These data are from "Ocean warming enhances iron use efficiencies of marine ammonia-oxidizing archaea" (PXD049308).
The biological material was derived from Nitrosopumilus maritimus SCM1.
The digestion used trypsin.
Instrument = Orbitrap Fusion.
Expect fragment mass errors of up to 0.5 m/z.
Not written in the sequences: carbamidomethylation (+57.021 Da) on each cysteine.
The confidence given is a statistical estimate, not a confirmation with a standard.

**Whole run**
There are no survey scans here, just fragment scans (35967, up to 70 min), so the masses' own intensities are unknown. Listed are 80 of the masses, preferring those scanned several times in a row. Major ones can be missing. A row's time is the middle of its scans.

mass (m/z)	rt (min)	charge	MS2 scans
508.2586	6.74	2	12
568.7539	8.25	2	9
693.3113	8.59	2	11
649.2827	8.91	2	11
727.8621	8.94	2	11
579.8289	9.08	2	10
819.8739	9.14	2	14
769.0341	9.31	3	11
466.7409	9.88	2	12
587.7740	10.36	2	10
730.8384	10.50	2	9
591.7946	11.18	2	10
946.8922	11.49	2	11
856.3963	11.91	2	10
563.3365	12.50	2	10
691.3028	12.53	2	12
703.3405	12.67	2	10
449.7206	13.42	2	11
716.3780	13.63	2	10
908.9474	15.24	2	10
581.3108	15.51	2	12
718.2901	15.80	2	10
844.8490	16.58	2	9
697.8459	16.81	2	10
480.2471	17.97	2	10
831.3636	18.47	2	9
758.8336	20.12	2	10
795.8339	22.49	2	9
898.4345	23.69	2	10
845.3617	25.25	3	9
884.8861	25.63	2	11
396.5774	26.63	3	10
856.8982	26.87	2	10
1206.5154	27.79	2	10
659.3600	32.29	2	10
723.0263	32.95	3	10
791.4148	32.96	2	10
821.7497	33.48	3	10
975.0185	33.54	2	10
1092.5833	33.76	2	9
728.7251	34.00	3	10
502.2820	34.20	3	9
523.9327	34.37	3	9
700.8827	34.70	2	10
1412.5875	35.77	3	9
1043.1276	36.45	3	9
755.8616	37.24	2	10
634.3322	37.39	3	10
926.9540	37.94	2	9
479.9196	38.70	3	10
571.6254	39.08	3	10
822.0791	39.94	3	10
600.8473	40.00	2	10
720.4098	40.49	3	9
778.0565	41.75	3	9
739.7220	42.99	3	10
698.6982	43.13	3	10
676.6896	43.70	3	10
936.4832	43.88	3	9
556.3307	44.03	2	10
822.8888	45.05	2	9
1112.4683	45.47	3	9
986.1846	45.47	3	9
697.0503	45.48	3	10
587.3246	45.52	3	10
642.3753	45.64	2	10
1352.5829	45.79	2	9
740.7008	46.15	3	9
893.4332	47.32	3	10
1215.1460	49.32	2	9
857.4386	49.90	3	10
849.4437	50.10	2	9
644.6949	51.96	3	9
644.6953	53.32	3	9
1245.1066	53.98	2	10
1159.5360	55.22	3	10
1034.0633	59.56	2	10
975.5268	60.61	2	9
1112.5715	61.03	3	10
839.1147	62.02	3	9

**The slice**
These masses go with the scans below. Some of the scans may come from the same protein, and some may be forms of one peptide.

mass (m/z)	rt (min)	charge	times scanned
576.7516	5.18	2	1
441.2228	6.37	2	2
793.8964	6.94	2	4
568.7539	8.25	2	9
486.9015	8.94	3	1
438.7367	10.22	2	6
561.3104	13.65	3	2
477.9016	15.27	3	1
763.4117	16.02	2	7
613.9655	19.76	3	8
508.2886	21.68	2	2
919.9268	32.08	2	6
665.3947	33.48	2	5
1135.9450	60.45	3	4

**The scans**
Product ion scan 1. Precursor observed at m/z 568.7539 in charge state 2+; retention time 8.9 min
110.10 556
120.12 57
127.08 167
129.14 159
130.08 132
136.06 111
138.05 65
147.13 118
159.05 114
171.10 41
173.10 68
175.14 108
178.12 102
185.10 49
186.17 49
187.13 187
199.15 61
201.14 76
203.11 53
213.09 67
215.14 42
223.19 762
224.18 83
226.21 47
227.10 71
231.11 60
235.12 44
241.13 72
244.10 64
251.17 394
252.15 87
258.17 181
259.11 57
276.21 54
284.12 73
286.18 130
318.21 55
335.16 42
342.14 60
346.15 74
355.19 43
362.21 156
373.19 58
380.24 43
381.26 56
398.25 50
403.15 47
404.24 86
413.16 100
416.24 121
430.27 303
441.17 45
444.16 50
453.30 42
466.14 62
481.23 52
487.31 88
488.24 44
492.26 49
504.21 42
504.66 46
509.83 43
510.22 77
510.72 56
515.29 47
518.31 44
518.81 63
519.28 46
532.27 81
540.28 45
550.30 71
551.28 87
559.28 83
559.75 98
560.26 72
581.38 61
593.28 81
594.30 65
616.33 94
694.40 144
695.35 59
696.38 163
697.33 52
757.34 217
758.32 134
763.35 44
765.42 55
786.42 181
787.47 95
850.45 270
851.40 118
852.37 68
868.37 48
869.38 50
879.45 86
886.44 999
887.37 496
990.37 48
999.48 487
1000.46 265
Interpretation: HIEYQMCR (0.99)
Protein: Carbamoyl-phosphate synthase L chain ATP-binding (Nmar_0273, A9A341)
Assignments: 136.06 Y immonium, 175.14 y1, 223.19 a2, 251.17 b2, 318.21 y2-NH3, 335.16 y2, 362.21 b3-H2O, 380.24 b3, 466.14 y3, 559.75 p-H2O²⁺, 757.34 y5, 758.32 y5 iso1, 868.37 y6-H2O, 869.38 y6-NH3, 886.44 y6, 887.37 y6 iso1, 999.48 y7, 1000.46 y7 iso1

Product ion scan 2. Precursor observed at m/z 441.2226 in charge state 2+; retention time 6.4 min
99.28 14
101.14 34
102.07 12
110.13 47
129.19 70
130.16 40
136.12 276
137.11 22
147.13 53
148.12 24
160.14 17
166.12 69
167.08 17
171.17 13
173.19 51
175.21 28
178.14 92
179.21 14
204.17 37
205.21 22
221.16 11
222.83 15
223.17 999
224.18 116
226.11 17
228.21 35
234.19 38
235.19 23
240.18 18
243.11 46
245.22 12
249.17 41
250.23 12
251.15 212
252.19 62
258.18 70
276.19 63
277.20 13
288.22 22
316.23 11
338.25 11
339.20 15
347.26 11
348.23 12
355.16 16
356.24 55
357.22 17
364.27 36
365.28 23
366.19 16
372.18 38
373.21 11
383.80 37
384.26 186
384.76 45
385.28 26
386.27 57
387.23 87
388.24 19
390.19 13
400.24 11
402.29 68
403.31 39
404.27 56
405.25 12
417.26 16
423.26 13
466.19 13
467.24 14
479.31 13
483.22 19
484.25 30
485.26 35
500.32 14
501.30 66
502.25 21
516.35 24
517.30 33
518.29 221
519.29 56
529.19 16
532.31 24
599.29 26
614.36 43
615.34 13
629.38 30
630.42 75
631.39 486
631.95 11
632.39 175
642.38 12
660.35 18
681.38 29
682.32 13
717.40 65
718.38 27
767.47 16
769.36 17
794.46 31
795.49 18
Interpretation: SYLNQEK (0.99)
Protein: Carbamoyl-phosphate synthase L chain ATP-binding (Nmar_0273, A9A341)
Assignments: 129.19 y1-H2O, 136.12 Y immonium, 147.13 y1, 223.17 a2, 251.15 b2, 258.18 y2-H2O, 276.19 y2, 364.27 b3, 386.27 y3-H2O, 387.23 y3-NH3, 388.24 y3-NH3 iso1, 404.27 y3, 405.25 y3 iso1, 501.30 y4-NH3, 502.25 y4-NH3 iso1, 518.29 y4, 519.29 y4 iso1, 614.36 y5-NH3, 615.34 y5-NH3 iso1, 631.39 y5, 717.40 b6-H2O, 794.46 y6, 795.49 y6 iso1

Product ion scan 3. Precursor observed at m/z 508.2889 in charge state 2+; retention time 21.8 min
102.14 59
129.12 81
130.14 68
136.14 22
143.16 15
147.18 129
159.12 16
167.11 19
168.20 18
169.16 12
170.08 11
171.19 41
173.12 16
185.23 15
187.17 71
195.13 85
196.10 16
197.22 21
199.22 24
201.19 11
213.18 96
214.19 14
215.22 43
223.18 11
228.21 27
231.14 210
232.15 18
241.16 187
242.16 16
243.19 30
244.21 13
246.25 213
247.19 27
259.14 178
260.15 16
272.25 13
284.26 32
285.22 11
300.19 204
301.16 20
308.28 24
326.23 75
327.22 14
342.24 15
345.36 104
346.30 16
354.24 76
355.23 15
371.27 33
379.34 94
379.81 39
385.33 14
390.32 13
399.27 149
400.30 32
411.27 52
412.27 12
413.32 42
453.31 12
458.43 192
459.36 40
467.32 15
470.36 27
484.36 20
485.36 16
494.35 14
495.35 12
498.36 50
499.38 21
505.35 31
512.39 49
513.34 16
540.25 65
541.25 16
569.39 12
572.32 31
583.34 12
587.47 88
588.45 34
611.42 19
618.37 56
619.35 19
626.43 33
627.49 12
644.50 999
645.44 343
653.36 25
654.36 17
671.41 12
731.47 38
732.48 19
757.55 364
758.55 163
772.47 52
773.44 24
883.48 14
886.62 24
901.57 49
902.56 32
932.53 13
Interpretation: EEIGELVVK (0.99)
Protein: Carbamoyl-phosphate synthase L chain ATP-binding (Nmar_0273, A9A341)
Assignments: 102.14 a1, 129.12 y1-H2O, 147.18 y1, 228.21 y2-H2O, 231.14 a2, 241.16 b2-H2O, 246.25 y2, 259.14 b2, 345.36 y3, 354.24 b3-H2O, 355.23 b3-H2O iso1, 379.34 y7²⁺, 411.27 b4-H2O, 412.27 b4-H2O iso1, 458.43 y4, 459.36 y4 iso1, 540.25 b5-H2O, 541.25 b5-H2O iso1, 587.47 y5, 588.45 y5 iso1, 626.43 y6-H2O, 627.49 y6-H2O iso1, 644.50 y6, 645.44 y6 iso1, 653.36 b6-H2O, 757.55 y7, 758.55 y7 iso1, 886.62 y8

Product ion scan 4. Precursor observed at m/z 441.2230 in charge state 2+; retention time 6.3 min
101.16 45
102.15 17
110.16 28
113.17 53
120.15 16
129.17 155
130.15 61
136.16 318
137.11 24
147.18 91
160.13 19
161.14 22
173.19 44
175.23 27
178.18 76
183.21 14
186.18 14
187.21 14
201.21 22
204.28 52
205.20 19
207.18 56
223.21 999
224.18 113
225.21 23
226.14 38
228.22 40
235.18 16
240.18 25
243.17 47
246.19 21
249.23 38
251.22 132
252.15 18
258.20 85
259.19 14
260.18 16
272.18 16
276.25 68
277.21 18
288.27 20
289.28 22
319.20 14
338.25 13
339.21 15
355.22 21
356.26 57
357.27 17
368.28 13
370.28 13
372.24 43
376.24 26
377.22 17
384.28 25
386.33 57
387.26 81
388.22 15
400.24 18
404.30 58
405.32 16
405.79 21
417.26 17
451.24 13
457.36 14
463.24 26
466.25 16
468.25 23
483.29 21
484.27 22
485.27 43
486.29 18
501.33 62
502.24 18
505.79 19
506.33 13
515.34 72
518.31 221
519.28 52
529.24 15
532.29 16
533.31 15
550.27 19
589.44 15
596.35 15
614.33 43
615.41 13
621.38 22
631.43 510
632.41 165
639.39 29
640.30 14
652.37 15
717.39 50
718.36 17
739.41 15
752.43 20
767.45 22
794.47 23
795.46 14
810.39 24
The same precursor as scan 2 and at about the same time. The peaks in common include that scan's b2, y1, y2, y3, y4, y5 and y6.
Interpretation: SYLNQEK (0.99)
Protein: Carbamoyl-phosphate synthase L chain ATP-binding (Nmar_0273, A9A341)
Assignments: 129.17 y1-H2O, 136.16 Y immonium, 147.18 y1, 223.21 a2, 251.22 b2, 258.20 y2-H2O, 276.25 y2, 386.33 y3-H2O, 387.26 y3-NH3, 388.22 y3-NH3 iso1, 404.30 y3, 405.32 y3 iso1, 501.33 y4-NH3, 502.24 y4-NH3 iso1, 518.31 y4, 519.28 y4 iso1, 631.43 y5, 632.41 y5 iso1, 717.39 b6-H2O, 794.47 y6, 795.46 y6 iso1

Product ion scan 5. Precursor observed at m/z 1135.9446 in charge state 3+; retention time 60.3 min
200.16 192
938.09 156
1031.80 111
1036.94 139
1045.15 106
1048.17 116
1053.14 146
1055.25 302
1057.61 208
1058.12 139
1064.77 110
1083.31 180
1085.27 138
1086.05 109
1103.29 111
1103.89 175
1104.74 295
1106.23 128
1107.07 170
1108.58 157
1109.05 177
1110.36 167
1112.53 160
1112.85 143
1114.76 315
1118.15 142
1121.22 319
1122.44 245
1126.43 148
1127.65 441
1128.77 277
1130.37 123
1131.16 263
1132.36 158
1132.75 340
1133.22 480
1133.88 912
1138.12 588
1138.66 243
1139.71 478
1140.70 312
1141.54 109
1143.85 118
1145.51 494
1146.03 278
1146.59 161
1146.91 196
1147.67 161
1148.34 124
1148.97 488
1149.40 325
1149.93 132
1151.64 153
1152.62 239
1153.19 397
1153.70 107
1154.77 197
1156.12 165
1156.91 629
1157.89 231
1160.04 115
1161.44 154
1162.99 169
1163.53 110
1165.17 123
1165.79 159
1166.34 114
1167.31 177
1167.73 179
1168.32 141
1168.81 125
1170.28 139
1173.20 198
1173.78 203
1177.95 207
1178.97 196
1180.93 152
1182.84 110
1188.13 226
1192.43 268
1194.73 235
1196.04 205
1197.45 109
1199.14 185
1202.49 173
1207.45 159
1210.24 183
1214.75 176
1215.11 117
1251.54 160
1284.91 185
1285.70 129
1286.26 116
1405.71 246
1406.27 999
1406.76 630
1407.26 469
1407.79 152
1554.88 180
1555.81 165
Interpretation: AQVPTVPGSPGLVDTAEEAEKIANEIGYPVLLK (0.60)
Protein: Carbamoyl-phosphate synthase L chain ATP-binding (Nmar_0273, A9A341), if the peptide is right
Assignments: 200.16 b2, 1031.80 y9, 1104.74 b12, 1130.37 p-H2O³⁺, 1131.16 b23²⁺, 1145.51 y10, 1151.64 y21²⁺, 1188.13 b24²⁺, 1405.71 y27²⁺

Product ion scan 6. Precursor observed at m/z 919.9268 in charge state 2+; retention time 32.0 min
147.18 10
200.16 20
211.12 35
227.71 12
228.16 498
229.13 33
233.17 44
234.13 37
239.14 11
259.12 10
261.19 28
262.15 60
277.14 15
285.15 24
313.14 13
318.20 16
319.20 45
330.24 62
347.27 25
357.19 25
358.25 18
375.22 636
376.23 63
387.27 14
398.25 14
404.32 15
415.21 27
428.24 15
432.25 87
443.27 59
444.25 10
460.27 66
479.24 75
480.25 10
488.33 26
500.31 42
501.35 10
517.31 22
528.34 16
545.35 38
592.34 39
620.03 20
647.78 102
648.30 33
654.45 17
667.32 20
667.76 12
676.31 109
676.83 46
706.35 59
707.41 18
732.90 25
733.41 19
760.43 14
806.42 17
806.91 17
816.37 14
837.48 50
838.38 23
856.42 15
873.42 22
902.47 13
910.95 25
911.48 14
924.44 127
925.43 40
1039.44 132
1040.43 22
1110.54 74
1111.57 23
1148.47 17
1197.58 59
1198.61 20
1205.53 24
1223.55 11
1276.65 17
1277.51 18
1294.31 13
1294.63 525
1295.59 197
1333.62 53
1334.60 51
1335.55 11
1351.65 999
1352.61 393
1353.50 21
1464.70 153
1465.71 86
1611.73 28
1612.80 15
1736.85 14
Interpretation: INFIGPSADSMNLCGDK (0.99)
Protein: Carbamoyl-phosphate synthase L chain ATP-binding (Nmar_0273, A9A341)
Assignments: 147.18 y1, 200.16 a2, 211.12 b2-NH3, 228.16 b2, 262.15 y2, 319.20 y3, 347.27 a3, 357.19 b3-H2O, 375.22 b3, 376.23 b3 iso1, 460.27 a4, 479.24 y4, 480.25 y4 iso1, 488.33 b4, 517.31 a5, 528.34 b5-NH3, 545.35 b5, 592.34 y5, 647.78 y12²⁺, 667.32 y13-H2O²⁺, 676.31 y13²⁺, 706.35 y6, 707.41 y6 iso1, 732.90 y14²⁺, 837.48 y7, 838.38 y7 iso1, 910.95 p-H2O²⁺, 924.44 y8, 925.43 y8 iso1, 1039.44 y9, 1040.43 y9 iso1, 1110.54 y10, 1111.57 y10 iso1, 1197.58 y11, 1198.61 y11 iso1, 1294.63 y12, 1295.59 y12 iso1, 1333.62 y13-H2O, 1351.65 y13, 1352.61 y13 iso1, 1464.70 y14, 1465.71 y14 iso1, 1611.73 y15, 1612.80 y15 iso1

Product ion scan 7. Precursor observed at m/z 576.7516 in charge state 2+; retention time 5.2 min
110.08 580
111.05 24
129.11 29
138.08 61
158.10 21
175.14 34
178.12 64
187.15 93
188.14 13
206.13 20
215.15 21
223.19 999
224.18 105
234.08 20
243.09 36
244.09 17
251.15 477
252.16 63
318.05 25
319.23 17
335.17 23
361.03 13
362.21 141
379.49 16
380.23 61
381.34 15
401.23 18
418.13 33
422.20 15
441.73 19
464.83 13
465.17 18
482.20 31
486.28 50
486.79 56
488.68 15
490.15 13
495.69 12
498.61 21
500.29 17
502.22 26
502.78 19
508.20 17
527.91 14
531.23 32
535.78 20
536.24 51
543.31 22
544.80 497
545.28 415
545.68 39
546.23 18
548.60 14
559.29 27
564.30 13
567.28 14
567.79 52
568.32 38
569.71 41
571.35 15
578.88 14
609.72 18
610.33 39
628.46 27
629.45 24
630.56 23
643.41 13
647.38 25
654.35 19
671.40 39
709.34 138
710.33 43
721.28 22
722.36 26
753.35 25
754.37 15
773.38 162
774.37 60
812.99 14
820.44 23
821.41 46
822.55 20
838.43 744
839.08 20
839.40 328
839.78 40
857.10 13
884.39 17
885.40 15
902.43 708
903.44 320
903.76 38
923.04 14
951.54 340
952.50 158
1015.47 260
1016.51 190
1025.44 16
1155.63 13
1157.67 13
Relative to scan 1, the neutral mass is about 16.00 Da heavier. The peaks in common include scan 1's b2, b3, y1 and y2. Shifted by that mass: scan 1's y3 to 482.20, y5 to 773.38, y6 to 902.43, y7 to 1015.47.
Interpretation: HIEYQM(ox)CR (0.99)
Protein: Carbamoyl-phosphate synthase L chain ATP-binding (Nmar_0273, A9A341)
Assignments: 158.10 y1-NH3, 175.14 y1, 223.19 a2, 251.15 b2, 335.17 y2, 362.21 b3-H2O, 380.23 b3, 381.34 b3 iso1, 482.20 y3, 543.31 b4, 567.79 p-H2O²⁺, 610.33 y4, 671.40 b5, 773.38 y5, 774.37 y5 iso1, 902.43 y6, 903.44 y6 iso1, 1015.47 y7, 1016.51 y7 iso1

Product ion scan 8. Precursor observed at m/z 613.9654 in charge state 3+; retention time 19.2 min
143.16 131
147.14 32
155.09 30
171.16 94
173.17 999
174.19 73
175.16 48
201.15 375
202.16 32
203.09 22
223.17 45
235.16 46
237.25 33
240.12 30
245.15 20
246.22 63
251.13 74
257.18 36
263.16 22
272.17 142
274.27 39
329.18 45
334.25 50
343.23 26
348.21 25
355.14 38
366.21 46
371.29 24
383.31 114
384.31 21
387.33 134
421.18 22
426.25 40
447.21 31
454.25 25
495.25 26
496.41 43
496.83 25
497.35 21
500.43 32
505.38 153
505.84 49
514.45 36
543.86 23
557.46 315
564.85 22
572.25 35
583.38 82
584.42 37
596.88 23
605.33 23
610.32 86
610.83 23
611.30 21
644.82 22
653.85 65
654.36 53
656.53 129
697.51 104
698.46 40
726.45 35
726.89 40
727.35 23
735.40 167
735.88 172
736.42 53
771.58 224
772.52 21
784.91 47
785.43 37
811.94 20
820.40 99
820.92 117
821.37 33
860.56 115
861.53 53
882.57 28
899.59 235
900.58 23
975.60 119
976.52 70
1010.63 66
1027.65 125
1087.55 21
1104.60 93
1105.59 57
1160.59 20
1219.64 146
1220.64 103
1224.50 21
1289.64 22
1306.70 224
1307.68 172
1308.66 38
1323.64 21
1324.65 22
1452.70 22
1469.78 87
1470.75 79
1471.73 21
Interpretation: TVAVYSDEDYNSLHVK (0.99)
Protein: Carbamoyl-phosphate synthase L chain ATP-binding (Nmar_0273, A9A341)
Assignments: 147.14 y1, 173.17 a2, 201.15 b2, 246.22 y2, 272.17 b3, 371.29 b4, 383.31 y3, 384.31 y3 iso1, 496.41 y4, 583.38 y5, 584.42 y5 iso1, 610.32 y10²⁺, 653.85 y11²⁺, 697.51 y6, 698.46 y6 iso1, 735.40 y12²⁺, 784.91 y13²⁺, 820.40 y14²⁺, 860.56 y7, 861.53 y7 iso1, 975.60 y8, 976.52 y8 iso1, 1104.60 y9, 1105.59 y9 iso1, 1219.64 y10, 1220.64 y10 iso1, 1289.64 y11-NH3, 1306.70 y11, 1307.68 y11 iso1, 1452.70 y12-NH3, 1469.78 y12, 1470.75 y12 iso1

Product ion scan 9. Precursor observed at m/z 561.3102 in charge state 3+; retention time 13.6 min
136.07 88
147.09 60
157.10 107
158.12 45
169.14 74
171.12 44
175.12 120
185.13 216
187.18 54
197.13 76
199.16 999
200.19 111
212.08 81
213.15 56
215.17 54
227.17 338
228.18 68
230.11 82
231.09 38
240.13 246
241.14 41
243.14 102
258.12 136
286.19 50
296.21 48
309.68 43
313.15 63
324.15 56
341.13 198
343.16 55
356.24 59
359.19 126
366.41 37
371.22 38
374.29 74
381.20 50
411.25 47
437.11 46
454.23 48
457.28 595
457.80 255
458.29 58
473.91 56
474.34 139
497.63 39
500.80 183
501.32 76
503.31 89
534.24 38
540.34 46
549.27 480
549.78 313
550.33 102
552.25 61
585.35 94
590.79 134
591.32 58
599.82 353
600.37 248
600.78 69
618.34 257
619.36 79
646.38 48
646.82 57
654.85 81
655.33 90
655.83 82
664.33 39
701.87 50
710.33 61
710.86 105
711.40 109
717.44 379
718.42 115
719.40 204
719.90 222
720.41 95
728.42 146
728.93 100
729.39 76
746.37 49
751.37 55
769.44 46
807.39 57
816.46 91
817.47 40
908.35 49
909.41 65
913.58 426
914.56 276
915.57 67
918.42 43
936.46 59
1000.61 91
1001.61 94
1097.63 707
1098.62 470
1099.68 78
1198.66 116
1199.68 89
Interpretation: LIEQTPSPVVDEAKR (0.99)
Protein: Carbamoyl-phosphate synthase L chain ATP-binding (Nmar_0273, A9A341)
Assignments: 157.10 y1-H2O, 175.12 y1, 199.16 a2, 227.17 b2, 286.19 y2-NH3, 309.68 y5²⁺, 359.19 y6²⁺, 374.29 y3, 457.28 y8²⁺, 474.34 b9-H2O²⁺, 500.80 y9²⁺, 503.31 y4, 549.27 y10²⁺, 585.35 b5, 590.79 b11²⁺ or y11-H2O²⁺, 599.82 y11²⁺, 618.34 y5, 619.36 y5 iso1, 654.85 b12²⁺ or y12-H2O²⁺, 717.44 y6, 718.42 y6 iso1, 719.40 y13-H2O²⁺, 728.42 y13²⁺, 769.44 b7, 816.46 y7, 817.47 y7 iso1, 913.58 y8, 914.56 y8 iso1, 1000.61 y9, 1097.63 y10, 1098.62 y10 iso1, 1198.66 y11, 1199.68 y11 iso1

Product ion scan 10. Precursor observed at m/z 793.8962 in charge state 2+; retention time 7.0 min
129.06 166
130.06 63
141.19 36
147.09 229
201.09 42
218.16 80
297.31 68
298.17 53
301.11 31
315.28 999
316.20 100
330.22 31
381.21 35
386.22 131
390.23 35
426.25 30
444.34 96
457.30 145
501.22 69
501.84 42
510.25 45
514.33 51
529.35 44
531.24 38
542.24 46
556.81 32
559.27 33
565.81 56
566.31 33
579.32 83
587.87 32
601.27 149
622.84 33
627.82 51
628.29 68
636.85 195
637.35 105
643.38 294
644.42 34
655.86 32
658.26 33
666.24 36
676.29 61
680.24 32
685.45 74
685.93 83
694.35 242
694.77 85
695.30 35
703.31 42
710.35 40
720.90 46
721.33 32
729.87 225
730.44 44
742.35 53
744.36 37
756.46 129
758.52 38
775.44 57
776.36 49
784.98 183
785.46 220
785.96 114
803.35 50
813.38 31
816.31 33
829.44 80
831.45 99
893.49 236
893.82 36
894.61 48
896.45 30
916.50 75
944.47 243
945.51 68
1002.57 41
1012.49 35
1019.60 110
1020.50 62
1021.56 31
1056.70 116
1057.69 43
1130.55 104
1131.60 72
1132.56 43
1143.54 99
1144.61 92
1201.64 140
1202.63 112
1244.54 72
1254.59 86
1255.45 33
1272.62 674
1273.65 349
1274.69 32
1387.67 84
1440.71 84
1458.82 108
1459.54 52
Interpretation: KADESYHIGEAAPAK (0.99)
Protein: Carbamoyl-phosphate synthase L chain ATP-binding (Nmar_0273, A9A341)
Assignments: 129.06 y1-H2O, 147.09 y1, 201.09 y2-NH3, 218.16 y2, 315.28 y3, 386.22 y4, 426.25 b4-H2O, 444.34 b4, 457.30 y5, 514.33 b5-NH3, 531.24 b5, 601.27 b11²⁺, 636.85 y12²⁺ or b12²⁺, 643.38 y7, 644.42 y7 iso1, 676.29 b6-H2O, 694.35 b6, 729.87 y14²⁺, 756.46 y8, 784.98 p-H2O²⁺, 803.35 a7, 813.38 b7-H2O, 831.45 b7, 893.49 y9, 916.50 a8, 944.47 b8, 945.51 b8 iso1, 1056.70 y10, 1057.69 y10 iso1, 1130.55 b10, 1131.60 b10 iso1, 1143.54 y11, 1201.64 b11, 1202.63 b11 iso1, 1254.59 b12-H2O, 1255.45 b12-H2O iso1, 1272.62 y12, 1273.65 y12 iso1, 1387.67 y13, 1440.71 b14, 1458.82 y14

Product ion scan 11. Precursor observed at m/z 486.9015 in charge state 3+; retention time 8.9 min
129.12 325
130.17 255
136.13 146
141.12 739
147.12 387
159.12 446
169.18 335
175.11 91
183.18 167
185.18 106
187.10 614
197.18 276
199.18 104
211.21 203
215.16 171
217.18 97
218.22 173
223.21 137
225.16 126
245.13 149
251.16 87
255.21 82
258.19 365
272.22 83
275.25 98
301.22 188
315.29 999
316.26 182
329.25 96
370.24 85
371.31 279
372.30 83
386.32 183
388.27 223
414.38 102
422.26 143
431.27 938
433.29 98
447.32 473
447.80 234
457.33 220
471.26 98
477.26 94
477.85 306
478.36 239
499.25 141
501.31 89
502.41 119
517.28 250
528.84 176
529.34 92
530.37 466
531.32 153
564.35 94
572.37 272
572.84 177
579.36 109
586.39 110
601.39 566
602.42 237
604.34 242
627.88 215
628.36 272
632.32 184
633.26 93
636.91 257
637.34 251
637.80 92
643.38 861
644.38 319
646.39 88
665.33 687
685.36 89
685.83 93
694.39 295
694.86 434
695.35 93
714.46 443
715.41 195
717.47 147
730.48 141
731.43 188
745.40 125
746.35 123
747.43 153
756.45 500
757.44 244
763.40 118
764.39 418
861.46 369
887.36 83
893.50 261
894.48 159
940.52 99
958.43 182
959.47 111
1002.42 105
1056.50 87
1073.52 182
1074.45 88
Against scan 10, this peptide measures about 128.10 Da lighter. Recurring here: scan 10's y2, y3, y4, y5, y7, y8, y9 and y10. Shifted by that mass: that scan's b10 to 1002.42 (b9 here), b11 to 1073.52 (b10 here).
Interpretation: ADESYHIGEAAPAK (0.99)
Protein: Carbamoyl-phosphate synthase L chain ATP-binding (Nmar_0273, A9A341)
Assignments: 129.12 y1-H2O, 136.13 Y immonium, 147.12 y1, 159.12 a2, 187.10 b2, 218.22 y2, 315.29 y3, 386.32 y4, 447.32 y9²⁺, 457.33 y5, 528.84 y10²⁺, 572.37 y11²⁺, 586.39 y6, 636.91 y12²⁺, 643.38 y7, 644.38 y7 iso1, 694.39 y13²⁺, 756.45 y8, 757.44 y8 iso1, 893.50 y9, 894.48 y9 iso1, 1002.42 b9, 1056.50 y10, 1073.52 b10, 1074.45 b10 iso1

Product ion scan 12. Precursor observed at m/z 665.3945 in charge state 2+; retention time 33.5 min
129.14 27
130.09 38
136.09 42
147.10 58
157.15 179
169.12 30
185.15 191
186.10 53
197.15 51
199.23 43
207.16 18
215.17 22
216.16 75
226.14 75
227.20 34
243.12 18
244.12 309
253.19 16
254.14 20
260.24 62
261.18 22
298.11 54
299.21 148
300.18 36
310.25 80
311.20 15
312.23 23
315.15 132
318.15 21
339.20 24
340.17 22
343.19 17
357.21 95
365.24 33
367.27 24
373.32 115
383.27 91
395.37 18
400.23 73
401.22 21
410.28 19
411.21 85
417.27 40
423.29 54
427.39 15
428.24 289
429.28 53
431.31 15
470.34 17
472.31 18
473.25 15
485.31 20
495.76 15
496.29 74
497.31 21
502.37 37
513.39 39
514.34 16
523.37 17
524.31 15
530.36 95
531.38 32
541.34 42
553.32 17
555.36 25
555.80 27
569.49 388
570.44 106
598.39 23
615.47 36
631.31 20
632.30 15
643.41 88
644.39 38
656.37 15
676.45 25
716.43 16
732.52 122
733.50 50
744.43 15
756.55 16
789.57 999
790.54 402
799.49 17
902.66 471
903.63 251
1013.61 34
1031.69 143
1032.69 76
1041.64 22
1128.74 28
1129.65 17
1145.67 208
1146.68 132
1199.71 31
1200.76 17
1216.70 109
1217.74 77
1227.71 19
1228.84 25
Interpretation: IANEIGYPVLLK (0.99)
Protein: Carbamoyl-phosphate synthase L chain ATP-binding (Nmar_0273, A9A341)
Assignments: 129.14 y1-H2O, 130.09 y1-NH3, 136.09 Y immonium, 147.10 y1, 157.15 a2, 185.15 b2, 260.24 y2, 299.21 b3, 373.32 y3, 400.23 a4, 411.21 b4-NH3, 428.24 b4, 429.28 b4 iso1, 513.39 a5, 541.34 b5, 569.49 y5, 570.44 y5 iso1, 598.39 b6, 732.52 y6, 789.57 y7, 790.54 y7 iso1, 902.66 y8, 903.63 y8 iso1, 1013.61 y9-H2O, 1031.69 y9, 1032.69 y9 iso1, 1128.74 y10-NH3, 1129.65 y10-NH3 iso1, 1145.67 y10, 1146.68 y10 iso1, 1199.71 y11-NH3, 1200.76 y11-NH3 iso1, 1216.70 y11, 1217.74 y11 iso1

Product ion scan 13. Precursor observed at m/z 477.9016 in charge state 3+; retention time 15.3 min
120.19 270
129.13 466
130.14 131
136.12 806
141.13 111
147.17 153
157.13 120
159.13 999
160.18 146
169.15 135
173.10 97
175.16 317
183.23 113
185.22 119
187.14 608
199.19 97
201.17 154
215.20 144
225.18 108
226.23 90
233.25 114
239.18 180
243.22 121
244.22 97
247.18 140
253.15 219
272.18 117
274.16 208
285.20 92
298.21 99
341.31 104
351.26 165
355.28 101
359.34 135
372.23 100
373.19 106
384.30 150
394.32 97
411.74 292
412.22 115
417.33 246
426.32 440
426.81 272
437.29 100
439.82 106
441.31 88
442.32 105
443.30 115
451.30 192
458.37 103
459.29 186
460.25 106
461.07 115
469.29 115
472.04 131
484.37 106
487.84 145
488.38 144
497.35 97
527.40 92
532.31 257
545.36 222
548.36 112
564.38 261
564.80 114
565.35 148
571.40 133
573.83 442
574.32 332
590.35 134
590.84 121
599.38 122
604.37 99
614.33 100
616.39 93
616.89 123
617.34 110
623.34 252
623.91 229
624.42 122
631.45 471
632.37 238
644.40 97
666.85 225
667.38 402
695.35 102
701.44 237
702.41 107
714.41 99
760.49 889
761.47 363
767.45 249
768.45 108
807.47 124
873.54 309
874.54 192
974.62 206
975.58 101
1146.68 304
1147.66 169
Interpretation: DHHGNAVHLFER (0.99)
Protein: Carbamoyl-phosphate synthase L chain ATP-binding (Nmar_0273, A9A341)
Assignments: 120.19 F immonium, 157.13 y1-H2O, 175.16 y1, 225.18 a2, 253.15 b2, 372.23 b3-H2O, 451.30 y3, 564.38 y4, 564.80 b10²⁺, 590.35 y10²⁺, 701.44 y5, 702.41 y5 iso1

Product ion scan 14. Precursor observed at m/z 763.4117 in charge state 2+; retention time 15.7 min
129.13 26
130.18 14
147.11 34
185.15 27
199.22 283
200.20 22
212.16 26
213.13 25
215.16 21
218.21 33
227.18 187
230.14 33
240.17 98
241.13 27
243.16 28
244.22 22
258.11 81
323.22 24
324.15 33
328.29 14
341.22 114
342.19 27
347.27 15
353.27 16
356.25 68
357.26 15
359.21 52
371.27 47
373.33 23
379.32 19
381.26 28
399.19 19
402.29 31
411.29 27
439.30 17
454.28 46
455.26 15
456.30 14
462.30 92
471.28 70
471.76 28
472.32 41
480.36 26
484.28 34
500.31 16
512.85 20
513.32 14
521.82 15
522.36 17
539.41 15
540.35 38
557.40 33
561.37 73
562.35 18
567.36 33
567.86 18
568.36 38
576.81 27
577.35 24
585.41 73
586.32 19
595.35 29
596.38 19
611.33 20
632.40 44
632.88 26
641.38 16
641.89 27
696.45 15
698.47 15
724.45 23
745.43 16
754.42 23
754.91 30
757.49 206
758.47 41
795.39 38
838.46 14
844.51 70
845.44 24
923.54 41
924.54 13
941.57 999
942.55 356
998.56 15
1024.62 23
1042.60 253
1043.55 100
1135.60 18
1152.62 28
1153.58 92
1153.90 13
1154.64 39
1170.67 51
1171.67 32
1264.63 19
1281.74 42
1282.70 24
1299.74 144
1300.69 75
Relative to scan 9, the neutral mass is about 156.10 Da lighter. The peaks in common include scan 9's b2 and b5. Shifted by that mass: that scan's y3 to 218.21 (y2 here), y4 to 347.27 (y3 here), y5 to 462.30 (y4 here), y6 to 561.37 (y5 here), y8 to 757.49 (y7 here).
Interpretation: LIEQTPSPVVDEAK (0.99)
Protein: Carbamoyl-phosphate synthase L chain ATP-binding (Nmar_0273, A9A341)
Assignments: 129.13 y1-H2O, 147.11 y1, 199.22 a2, 218.21 y2, 227.18 b2, 347.27 y3, 356.25 b3, 357.26 b3 iso1, 462.30 y4, 471.28 y9²⁺, 484.28 b4, 557.40 a5, 561.37 y5, 562.35 y5 iso1, 567.36 b5-H2O, 568.36 b5-NH3, 585.41 b5, 586.32 b5 iso1, 757.49 y7, 758.47 y7 iso1, 844.51 y8, 845.44 y8 iso1, 923.54 y9-H2O, 941.57 y9, 942.55 y9 iso1, 1024.62 y10-H2O, 1042.60 y10, 1043.55 y10 iso1, 1152.62 y11-H2O, 1153.58 y11-NH3, 1170.67 y11, 1171.67 y11 iso1, 1281.74 y12-H2O, 1299.74 y12, 1300.69 y12 iso1

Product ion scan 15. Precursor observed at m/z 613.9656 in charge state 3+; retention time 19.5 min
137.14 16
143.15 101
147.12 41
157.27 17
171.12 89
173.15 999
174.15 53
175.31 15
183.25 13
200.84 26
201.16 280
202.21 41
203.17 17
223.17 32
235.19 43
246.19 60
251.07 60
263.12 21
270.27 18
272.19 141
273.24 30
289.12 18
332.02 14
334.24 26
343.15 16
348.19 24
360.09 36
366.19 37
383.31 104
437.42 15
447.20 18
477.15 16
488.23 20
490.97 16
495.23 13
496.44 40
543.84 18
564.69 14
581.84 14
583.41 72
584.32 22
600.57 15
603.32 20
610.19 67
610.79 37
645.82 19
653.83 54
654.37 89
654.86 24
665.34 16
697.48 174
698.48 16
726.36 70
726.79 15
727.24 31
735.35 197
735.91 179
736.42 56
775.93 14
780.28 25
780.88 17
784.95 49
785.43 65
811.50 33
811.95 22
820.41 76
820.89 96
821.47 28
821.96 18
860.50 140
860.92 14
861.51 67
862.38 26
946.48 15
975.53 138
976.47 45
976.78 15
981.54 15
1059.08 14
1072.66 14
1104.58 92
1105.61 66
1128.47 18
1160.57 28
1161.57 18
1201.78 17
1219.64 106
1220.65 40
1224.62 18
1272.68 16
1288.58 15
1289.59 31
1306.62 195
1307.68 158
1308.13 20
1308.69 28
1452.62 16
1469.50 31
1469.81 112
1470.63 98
The same precursor as scan 8 and at about the same time. Recurring here: scan 8's y9, y10, y11, y11²⁺, y12, y12²⁺, y13²⁺ and y14²⁺.
Interpretation: TVAVYSDEDYNSLHVK (0.99)
Protein: Carbamoyl-phosphate synthase L chain ATP-binding (Nmar_0273, A9A341)
Assignments: 147.12 y1, 173.15 a2, 201.16 b2, 246.19 y2, 272.19 b3, 366.19 y3-NH3, 383.31 y3, 488.23 y8²⁺, 496.44 y4, 583.41 y5, 584.32 y5 iso1, 653.83 y11²⁺, 697.48 y6, 698.48 y6 iso1, 726.36 y12-H2O²⁺, 735.35 y12²⁺, 736.42 b7, 784.95 y13²⁺, 811.50 y14-H2O²⁺, 820.41 y14²⁺, 860.50 y7, 975.53 y8, 976.47 y8 iso1, 1104.58 y9, 1105.61 y9 iso1, 1219.64 y10, 1220.65 y10 iso1, 1289.59 y11-NH3, 1306.62 y11, 1307.68 y11 iso1, 1469.81 y12, 1470.63 y12 iso1

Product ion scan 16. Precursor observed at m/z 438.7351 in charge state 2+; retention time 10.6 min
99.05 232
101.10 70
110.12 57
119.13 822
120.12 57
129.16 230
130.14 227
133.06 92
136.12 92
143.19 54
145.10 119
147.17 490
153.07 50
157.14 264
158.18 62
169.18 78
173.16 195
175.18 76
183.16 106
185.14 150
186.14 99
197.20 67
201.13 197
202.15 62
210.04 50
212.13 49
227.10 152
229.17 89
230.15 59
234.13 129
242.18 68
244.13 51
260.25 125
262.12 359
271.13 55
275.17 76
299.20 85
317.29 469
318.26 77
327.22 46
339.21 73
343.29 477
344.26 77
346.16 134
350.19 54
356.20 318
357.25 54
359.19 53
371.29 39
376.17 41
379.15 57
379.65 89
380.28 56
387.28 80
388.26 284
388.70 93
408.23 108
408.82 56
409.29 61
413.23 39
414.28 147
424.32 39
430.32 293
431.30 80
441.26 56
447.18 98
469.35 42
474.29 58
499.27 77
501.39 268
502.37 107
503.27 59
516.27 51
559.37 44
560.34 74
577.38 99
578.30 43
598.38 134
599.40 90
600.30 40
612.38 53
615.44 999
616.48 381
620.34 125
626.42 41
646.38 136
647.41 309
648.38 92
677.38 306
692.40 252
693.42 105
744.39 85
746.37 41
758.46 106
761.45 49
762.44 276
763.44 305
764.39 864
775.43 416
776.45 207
Interpretation: TCNALGIK (0.99)
Protein: Carbamoyl-phosphate synthase L chain ATP-binding (Nmar_0273, A9A341)
Assignments: 129.16 y1-H2O, 147.17 y1, 234.13 a2, 244.13 b2-H2O, 260.25 y2, 262.12 b2, 317.29 y3, 359.19 b3-NH3, 376.17 b3, 388.26 y7²⁺, 430.32 y4, 431.30 y4 iso1, 447.18 b4, 501.39 y5, 502.37 y5 iso1, 560.34 b5, 598.38 y6-NH3, 615.44 y6, 616.48 y6 iso1, 758.46 y7-NH3, 775.43 y7, 776.45 y7 iso1

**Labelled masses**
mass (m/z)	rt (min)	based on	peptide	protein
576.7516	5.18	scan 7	HIEYQM(ox)CR	Carbamoyl-phosphate synthase L chain ATP-binding (A9A341)
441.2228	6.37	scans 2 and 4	SYLNQEK	Carbamoyl-phosphate synthase L chain ATP-binding (A9A341)
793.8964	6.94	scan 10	KADESYHIGEAAPAK	Carbamoyl-phosphate synthase L chain ATP-binding (A9A341)
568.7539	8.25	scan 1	HIEYQMCR	Carbamoyl-phosphate synthase L chain ATP-binding (A9A341)
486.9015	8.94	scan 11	ADESYHIGEAAPAK	Carbamoyl-phosphate synthase L chain ATP-binding (A9A341)
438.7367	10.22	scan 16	TCNALGIK	Carbamoyl-phosphate synthase L chain ATP-binding (A9A341)
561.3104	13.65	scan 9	LIEQTPSPVVDEAKR	Carbamoyl-phosphate synthase L chain ATP-binding (A9A341)
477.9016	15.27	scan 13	DHHGNAVHLFER	Carbamoyl-phosphate synthase L chain ATP-binding (A9A341)
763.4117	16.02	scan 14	LIEQTPSPVVDEAK	Carbamoyl-phosphate synthase L chain ATP-binding (A9A341)
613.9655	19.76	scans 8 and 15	TVAVYSDEDYNSLHVK	Carbamoyl-phosphate synthase L chain ATP-binding (A9A341)
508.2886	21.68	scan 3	EEIGELVVK	Carbamoyl-phosphate synthase L chain ATP-binding (A9A341)
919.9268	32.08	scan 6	INFIGPSADSMNLCGDK	Carbamoyl-phosphate synthase L chain ATP-binding (A9A341)
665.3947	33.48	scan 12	IANEIGYPVLLK	Carbamoyl-phosphate synthase L chain ATP-binding (A9A341)
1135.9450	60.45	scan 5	AQVPTVPGSPGLVDTAEEAEKIANEIGYPVLLK (uncertain)	Carbamoyl-phosphate synthase L chain ATP-binding (A9A341), if the peptide is right

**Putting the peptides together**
- Scans 1, 2, 3, 4, 6, 7, 8, 9, 10, 11, 12, 13, 14, 15 and 16: 12 peptides of Carbamoyl-phosphate synthase L chain ATP-binding (Nmar_0273, A9A341). These scans cover residues 20-65, 100-116, 147-158, 208-227 and 238-261 of its 495 residues. Scan 5 may belong here too.